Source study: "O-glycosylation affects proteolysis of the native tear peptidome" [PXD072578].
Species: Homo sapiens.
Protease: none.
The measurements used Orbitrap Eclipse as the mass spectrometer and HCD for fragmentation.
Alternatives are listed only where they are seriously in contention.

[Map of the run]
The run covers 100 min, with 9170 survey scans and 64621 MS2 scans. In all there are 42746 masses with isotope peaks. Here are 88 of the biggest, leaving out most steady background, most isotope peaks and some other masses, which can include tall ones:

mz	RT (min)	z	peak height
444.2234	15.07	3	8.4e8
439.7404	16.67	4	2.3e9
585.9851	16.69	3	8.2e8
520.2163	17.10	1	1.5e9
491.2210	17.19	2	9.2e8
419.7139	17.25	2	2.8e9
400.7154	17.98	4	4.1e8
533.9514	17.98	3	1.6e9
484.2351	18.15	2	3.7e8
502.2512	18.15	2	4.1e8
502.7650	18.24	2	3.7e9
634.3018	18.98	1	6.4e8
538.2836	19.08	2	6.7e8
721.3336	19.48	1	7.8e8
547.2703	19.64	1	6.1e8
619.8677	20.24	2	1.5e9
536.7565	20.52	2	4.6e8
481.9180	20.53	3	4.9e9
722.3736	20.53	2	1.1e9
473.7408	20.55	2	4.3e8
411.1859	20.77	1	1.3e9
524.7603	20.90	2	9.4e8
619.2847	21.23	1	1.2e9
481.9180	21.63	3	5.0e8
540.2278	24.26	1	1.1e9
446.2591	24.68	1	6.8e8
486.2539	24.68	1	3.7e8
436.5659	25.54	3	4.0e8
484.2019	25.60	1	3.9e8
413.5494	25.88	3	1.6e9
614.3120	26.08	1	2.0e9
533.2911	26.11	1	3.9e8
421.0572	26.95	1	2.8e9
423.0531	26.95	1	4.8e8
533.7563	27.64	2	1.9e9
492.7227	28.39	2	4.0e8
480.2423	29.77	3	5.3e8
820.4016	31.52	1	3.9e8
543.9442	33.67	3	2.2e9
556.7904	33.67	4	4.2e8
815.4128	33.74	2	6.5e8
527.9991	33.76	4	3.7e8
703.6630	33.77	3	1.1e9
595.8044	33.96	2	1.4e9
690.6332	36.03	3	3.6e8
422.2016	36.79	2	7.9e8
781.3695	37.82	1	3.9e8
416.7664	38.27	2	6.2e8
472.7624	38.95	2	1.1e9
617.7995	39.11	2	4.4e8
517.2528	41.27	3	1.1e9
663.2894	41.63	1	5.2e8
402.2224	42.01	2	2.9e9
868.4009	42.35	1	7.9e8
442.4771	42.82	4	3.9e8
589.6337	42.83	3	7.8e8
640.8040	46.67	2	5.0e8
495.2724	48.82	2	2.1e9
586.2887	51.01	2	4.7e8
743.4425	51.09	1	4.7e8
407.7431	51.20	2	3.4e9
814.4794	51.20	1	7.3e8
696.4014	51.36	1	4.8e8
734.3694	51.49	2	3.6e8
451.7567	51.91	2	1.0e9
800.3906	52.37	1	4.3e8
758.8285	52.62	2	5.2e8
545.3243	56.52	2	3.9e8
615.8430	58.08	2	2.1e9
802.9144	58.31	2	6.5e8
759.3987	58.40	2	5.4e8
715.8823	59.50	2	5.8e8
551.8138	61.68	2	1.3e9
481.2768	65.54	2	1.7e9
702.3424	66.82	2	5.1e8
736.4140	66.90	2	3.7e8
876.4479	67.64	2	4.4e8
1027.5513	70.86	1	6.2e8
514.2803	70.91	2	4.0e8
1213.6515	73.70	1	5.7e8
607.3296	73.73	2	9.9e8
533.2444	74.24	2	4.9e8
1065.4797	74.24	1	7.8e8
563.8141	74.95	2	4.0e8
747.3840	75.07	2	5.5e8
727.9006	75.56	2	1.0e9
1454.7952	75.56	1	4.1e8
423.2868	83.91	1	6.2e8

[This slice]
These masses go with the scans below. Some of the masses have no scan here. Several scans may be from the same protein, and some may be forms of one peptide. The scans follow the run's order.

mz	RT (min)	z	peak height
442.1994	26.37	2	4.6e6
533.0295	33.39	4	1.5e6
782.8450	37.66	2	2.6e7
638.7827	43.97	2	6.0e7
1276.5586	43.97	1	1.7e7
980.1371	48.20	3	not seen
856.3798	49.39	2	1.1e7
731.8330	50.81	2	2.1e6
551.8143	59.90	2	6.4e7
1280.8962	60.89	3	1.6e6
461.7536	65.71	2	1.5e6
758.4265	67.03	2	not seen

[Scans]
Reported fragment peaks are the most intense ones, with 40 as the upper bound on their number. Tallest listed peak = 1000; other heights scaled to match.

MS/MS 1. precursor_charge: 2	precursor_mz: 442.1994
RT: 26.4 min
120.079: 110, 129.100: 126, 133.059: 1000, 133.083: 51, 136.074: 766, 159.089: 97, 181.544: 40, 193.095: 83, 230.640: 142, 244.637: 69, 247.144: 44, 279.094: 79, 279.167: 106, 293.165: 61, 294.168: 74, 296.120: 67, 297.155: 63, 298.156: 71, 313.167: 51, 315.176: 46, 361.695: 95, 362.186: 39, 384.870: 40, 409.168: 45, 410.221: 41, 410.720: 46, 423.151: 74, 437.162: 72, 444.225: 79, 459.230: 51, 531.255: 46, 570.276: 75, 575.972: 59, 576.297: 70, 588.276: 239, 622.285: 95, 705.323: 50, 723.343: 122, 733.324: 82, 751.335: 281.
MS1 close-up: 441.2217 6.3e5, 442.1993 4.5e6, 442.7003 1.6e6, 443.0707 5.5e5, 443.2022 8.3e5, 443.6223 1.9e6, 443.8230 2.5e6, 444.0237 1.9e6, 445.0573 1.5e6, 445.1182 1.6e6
Call: KWESGYN, 0.75
Fragment assignments:
133.059: y_1
136.074: immonium Y
159.089: immonium W
279.094: y_2-NH3
296.120: y_2
298.156: b_2-NH3
315.176: b_2
423.151: y_4-NH3
437.162: internal ESGY
444.225: b_3
531.255: b_4
570.276: b_5-H2O
588.276: b_5
723.343: a_6
733.324: b_6-H2O
751.335: b_6

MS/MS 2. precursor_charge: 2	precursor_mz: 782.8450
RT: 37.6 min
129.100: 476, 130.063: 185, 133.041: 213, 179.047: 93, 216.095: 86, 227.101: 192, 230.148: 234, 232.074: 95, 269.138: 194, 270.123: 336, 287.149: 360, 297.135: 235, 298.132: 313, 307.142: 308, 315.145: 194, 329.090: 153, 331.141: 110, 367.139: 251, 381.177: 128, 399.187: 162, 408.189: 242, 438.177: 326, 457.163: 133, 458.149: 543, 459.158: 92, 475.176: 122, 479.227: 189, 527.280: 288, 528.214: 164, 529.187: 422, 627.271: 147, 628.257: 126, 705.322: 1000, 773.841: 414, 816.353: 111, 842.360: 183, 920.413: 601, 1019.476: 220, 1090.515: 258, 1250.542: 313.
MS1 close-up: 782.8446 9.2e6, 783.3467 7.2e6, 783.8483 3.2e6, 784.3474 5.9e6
Call: QWC(cam)AVSQPEATKC(cam), 0.99
Fragment assignments:
133.041: immonium C(cam)
179.047: y_1
216.095: internal SQ
227.101: internal PE
230.148: internal TK
232.074: internal C(cam)A
287.149: a_2
297.135: b_2-H2O
307.142: y_2
315.145: b_2
331.141: internal C(cam)AV
399.187: internal PEAT
408.189: y_3
457.163: b_3-H2O
458.149: b_3-NH3
475.176: b_3
479.227: y_4
527.280: internal PEATK
529.187: b_4-NH3
627.271: b_5-H2O
628.257: b_5-NH3
705.322: y_6
773.841: prec-H2O 2+
816.353: y_7-NH3
842.360: b_7-H2O
920.413: y_8
1019.476: y_9
1090.515: y_10
1250.542: y_11

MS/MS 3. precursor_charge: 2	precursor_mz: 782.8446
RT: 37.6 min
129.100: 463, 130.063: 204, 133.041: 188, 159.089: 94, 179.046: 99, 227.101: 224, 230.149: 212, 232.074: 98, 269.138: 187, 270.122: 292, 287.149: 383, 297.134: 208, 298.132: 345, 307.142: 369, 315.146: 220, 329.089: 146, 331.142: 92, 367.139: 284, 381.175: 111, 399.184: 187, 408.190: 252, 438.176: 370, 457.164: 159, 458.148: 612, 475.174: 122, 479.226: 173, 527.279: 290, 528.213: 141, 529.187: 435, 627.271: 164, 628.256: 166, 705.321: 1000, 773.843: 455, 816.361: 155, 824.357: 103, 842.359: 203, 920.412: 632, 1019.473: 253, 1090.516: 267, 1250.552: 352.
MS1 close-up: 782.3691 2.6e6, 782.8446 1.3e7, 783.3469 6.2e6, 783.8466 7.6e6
The same precursor as scan 2 and at about the same time. The peaks in common include scan 2's y_2, y_3, y_4, y_6, y_8, y_9, y_10 and y_11.
Call: QWC(cam)AVSQPEATKC(cam), 0.99
Fragment assignments:
133.041: immonium C(cam)
159.089: immonium W
179.046: y_1
227.101: internal PE
230.149: internal TK
232.074: internal C(cam)A
287.149: a_2
297.134: b_2-H2O
307.142: y_2
315.146: b_2
331.142: internal C(cam)AV
399.184: internal PEAT
408.190: y_3
457.164: b_3-H2O
458.148: b_3-NH3
475.174: b_3
479.226: y_4
527.279: internal PEATK
529.187: b_4-NH3
627.271: b_5-H2O
628.256: b_5-NH3
705.321: y_6
773.843: prec-H2O 2+
842.359: b_7-H2O
920.412: y_8
1019.473: y_9
1090.516: y_10
1250.552: y_11

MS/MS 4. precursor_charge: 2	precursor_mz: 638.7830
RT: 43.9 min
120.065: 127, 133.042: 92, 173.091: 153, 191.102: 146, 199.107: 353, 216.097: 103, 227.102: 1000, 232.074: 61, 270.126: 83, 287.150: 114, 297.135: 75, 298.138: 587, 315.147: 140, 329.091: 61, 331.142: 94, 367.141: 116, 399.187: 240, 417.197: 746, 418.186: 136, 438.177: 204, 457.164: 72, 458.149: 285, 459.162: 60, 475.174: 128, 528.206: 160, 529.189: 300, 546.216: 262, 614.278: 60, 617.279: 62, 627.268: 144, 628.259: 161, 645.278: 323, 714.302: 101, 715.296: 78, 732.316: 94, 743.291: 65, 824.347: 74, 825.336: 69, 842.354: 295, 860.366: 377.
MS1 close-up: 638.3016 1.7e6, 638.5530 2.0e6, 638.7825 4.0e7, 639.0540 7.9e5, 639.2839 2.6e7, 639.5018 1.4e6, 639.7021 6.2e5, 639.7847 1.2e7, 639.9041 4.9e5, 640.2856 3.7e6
Relative to scan 3, the neutral mass is about 288.12 Da lighter. Shared peaks include scan 3's b_2 and b_3. Moved by the same mass: scan 3's y_3 to 120.065 (y_1 here), y_4 to 191.102 (y_2 here), y_6 to 417.197 (y_4 here).
Call: QWC(cam)AVSQPEAT, 0.99
Fragment assignments:
120.065: y_1
133.042: immonium C(cam)
173.091: y_2-H2O
191.102: y_2
199.107: internal PE-CO
216.097: internal SQ
227.102: internal PE
232.074: internal C(cam)A
287.150: a_2
297.135: b_2-H2O
298.138: internal PEA
315.147: b_2
331.142: internal C(cam)AV
399.187: y_4-H2O
417.197: y_4
457.164: b_3-H2O
458.149: b_3-NH3
475.174: b_3
528.206: b_4-H2O
529.189: b_4-NH3
546.216: b_4
614.278: y_6-H2O
627.268: b_5-H2O
628.259: b_5-NH3
645.278: b_5
714.302: b_6-H2O
715.296: b_6-NH3
732.316: b_6
842.354: b_7-H2O
860.366: b_7

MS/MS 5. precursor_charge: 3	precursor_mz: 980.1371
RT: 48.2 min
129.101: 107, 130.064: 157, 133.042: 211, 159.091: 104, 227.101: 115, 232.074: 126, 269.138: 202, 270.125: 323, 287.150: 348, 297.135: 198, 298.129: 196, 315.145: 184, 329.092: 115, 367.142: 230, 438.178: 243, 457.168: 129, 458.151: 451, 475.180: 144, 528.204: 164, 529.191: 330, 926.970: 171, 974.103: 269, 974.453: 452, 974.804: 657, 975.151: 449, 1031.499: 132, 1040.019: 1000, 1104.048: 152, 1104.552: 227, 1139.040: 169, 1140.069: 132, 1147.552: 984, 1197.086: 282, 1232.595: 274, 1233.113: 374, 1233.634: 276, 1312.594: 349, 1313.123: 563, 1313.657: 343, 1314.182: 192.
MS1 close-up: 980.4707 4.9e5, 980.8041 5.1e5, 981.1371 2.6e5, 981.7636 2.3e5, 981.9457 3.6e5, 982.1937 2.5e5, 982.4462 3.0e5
Call: QWC(cam)AVSQPEATKC(cam)FQWQRNMRKV, 0.90
Fragment assignments:
133.042: immonium C(cam)
159.091: immonium W
227.101: internal PE
232.074: internal C(cam)A
287.150: a_2
297.135: b_2-H2O
315.145: b_2
457.168: b_3-H2O
458.151: b_3-NH3
475.180: b_3
528.204: b_4-H2O
529.191: b_4-NH3
926.970: y_14 2+
974.453: prec-NH3 3+
1031.499: y_16-NH3 2+
1040.019: y_16 2+
1104.048: y_17 2+
1104.552: y_17 2+ 13C
1139.040: y_18-NH3 2+
1147.552: y_18 2+
1197.086: y_19 2+

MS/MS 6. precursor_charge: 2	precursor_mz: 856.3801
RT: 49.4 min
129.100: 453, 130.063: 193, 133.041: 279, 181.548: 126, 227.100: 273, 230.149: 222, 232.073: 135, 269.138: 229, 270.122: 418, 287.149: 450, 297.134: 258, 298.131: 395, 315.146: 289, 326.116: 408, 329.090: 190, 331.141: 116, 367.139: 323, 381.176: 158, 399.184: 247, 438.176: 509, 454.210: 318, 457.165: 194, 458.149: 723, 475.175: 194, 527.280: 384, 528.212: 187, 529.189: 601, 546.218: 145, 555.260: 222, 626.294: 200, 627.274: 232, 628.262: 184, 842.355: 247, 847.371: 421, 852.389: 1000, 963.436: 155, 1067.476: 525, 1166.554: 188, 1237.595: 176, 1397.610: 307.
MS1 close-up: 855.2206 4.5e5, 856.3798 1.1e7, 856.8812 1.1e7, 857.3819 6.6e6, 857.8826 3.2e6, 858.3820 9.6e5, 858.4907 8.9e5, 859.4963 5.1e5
Compared with scan 2, this peptide measures about 147.07 Da heavier. The peaks in common include that scan's b_2 and b_3. Shifted by that mass: that scan's y_1 to 326.116 (y_2 here), y_2 to 454.210 (y_3 here), y_3 to 555.260 (y_4 here), y_4 to 626.294 (y_5 here), y_6 to 852.389 (y_7 here).
Call: QWC(cam)AVSQPEATKC(cam)F, 0.99
Fragment assignments:
133.041: immonium C(cam)
227.100: internal PE
230.149: internal TK
232.073: internal C(cam)A
287.149: a_2
297.134: b_2-H2O
315.146: b_2
326.116: y_2
331.141: internal C(cam)AV
399.184: internal PEAT
454.210: y_3
457.165: b_3-H2O
458.149: b_3-NH3
475.175: b_3
527.280: internal PEATK
528.212: b_4-H2O
529.189: b_4-NH3
546.218: b_4
555.260: y_4
626.294: y_5
627.274: b_5-H2O
628.262: b_5-NH3
842.355: b_7-H2O
847.371: prec-H2O 2+
852.389: y_7
963.436: y_8-NH3
1067.476: y_9
1166.554: y_10
1237.595: y_11
1397.610: y_12

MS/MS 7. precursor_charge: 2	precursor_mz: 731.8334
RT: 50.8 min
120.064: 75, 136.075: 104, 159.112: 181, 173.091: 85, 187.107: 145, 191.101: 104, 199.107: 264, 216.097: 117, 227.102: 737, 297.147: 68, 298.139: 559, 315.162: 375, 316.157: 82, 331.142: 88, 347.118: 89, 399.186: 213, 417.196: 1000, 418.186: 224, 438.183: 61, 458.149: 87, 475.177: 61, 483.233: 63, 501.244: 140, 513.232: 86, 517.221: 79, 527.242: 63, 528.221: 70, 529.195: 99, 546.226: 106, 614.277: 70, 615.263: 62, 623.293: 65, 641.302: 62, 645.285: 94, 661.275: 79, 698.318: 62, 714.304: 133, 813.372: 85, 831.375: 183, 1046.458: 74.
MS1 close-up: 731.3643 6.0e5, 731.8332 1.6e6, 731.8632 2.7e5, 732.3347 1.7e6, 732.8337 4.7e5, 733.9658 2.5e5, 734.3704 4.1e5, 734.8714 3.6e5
Compared with scan 4, this peptide measures about 186.10 Da heavier. Shared peaks include that scan's y_1, y_2 and y_4. Moved by the same mass: scan 4's b_2 to 501.244 (b_4 here), b_3 to 661.275 (b_5 here), b_5 to 831.375 (b_7 here), b_7 to 1046.458 (b_9 here).
Call: SVQWC(cam)AVSQPEAT, 0.99
Fragment assignments:
120.064: y_1
159.112: a_2
173.091: y_2-H2O
187.107: b_2
191.101: y_2
199.107: internal PE-CO
216.097: internal SQ
227.102: internal PE
298.139: b_3-NH3
315.162: b_3
331.142: internal C(cam)AV
347.118: internal WC(cam)
399.186: y_4-H2O
417.196: y_4
483.233: b_4-H2O
501.244: b_4
517.221: internal WC(cam)AV
527.242: y_5-H2O
528.221: y_5-NH3
614.277: y_6-H2O
615.263: y_6-NH3
661.275: b_5
714.304: b_6-H2O
813.372: b_7-H2O
831.375: b_7
1046.458: b_9

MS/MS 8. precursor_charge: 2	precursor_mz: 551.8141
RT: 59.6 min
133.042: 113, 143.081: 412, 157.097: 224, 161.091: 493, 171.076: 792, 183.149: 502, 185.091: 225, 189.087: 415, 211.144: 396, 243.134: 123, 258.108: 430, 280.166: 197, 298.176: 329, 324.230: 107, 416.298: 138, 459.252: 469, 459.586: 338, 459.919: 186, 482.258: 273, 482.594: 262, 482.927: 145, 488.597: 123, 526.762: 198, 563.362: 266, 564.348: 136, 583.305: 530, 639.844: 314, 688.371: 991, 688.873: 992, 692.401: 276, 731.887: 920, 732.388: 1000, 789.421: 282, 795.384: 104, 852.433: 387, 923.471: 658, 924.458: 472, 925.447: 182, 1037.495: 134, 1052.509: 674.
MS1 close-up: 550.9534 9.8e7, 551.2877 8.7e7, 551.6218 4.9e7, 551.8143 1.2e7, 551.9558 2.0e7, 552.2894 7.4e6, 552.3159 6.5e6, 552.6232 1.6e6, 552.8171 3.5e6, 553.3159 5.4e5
Call: no confident match

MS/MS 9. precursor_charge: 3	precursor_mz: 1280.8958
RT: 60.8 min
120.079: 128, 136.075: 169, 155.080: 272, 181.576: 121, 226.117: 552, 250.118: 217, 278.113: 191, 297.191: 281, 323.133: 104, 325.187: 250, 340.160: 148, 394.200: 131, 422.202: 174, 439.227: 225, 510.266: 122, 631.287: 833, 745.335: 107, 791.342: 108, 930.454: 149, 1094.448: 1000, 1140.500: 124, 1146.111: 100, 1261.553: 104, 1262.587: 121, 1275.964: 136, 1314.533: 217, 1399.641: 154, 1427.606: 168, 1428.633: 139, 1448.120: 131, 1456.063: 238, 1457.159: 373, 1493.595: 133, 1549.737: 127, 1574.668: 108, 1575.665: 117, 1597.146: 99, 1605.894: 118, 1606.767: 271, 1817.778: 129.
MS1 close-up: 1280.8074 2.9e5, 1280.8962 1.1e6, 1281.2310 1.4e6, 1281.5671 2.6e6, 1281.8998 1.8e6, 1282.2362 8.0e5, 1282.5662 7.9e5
Call: unknown

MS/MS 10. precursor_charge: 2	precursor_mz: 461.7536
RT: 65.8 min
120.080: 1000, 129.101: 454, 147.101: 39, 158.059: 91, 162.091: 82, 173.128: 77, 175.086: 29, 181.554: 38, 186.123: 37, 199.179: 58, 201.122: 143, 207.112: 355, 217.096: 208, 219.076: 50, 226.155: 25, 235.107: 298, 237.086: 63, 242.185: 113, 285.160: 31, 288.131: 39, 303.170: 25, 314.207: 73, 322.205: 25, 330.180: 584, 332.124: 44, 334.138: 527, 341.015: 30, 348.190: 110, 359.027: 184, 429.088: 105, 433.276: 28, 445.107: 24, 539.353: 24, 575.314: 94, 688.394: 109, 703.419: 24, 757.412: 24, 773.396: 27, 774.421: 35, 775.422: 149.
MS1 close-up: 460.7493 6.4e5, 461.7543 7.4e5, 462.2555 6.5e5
Call: not identified

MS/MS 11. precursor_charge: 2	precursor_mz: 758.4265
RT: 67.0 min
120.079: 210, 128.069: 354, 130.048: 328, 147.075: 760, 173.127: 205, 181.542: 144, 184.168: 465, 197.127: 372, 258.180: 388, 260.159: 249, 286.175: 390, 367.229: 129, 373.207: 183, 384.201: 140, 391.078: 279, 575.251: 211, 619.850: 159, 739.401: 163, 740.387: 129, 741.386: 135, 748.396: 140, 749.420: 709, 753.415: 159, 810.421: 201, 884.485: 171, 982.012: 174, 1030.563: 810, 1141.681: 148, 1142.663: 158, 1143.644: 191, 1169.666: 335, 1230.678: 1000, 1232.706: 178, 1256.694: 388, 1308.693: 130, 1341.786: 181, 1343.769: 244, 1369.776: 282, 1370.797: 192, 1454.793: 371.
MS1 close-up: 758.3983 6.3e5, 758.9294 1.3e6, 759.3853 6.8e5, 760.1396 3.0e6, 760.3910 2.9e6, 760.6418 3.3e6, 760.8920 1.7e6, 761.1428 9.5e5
Call: TALSEKQKRVVEQ, 0.90
Fragment assignments:
130.048: y_1-NH3
147.075: y_1
258.180: a_3
286.175: b_3
373.207: b_4
740.387: b_7-H2O
749.420: prec-H2O 2+
1143.644: y_9
1230.678: y_10
1341.786: a_12
1343.769: y_11
1369.776: b_12

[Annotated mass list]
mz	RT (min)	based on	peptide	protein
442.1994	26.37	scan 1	KWESGYN (uncertain)	-
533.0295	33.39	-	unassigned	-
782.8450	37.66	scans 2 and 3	QWC(cam)AVSQPEATKC(cam)	LTF
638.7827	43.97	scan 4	QWC(cam)AVSQPEAT	LTF
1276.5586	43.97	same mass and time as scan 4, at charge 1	QWC(cam)AVSQPEAT	LTF
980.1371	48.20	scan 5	QWC(cam)AVSQPEATKC(cam)FQWQRNMRKV	LTF
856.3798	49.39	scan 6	QWC(cam)AVSQPEATKC(cam)F	LTF
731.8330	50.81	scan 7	SVQWC(cam)AVSQPEAT	LTF
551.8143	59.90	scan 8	unassigned	-
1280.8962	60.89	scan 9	unassigned	-
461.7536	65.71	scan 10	unassigned	-
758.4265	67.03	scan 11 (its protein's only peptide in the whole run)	TALSEKQKRVVEQ	PHF21A (rests on one peptide)

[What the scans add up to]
- Scans 2, 3, 4, 5, 6 and 7: 5 peptides of Lactotransferrin (LTF, P02788). These scans cover residues 24-48 of its 710 residues.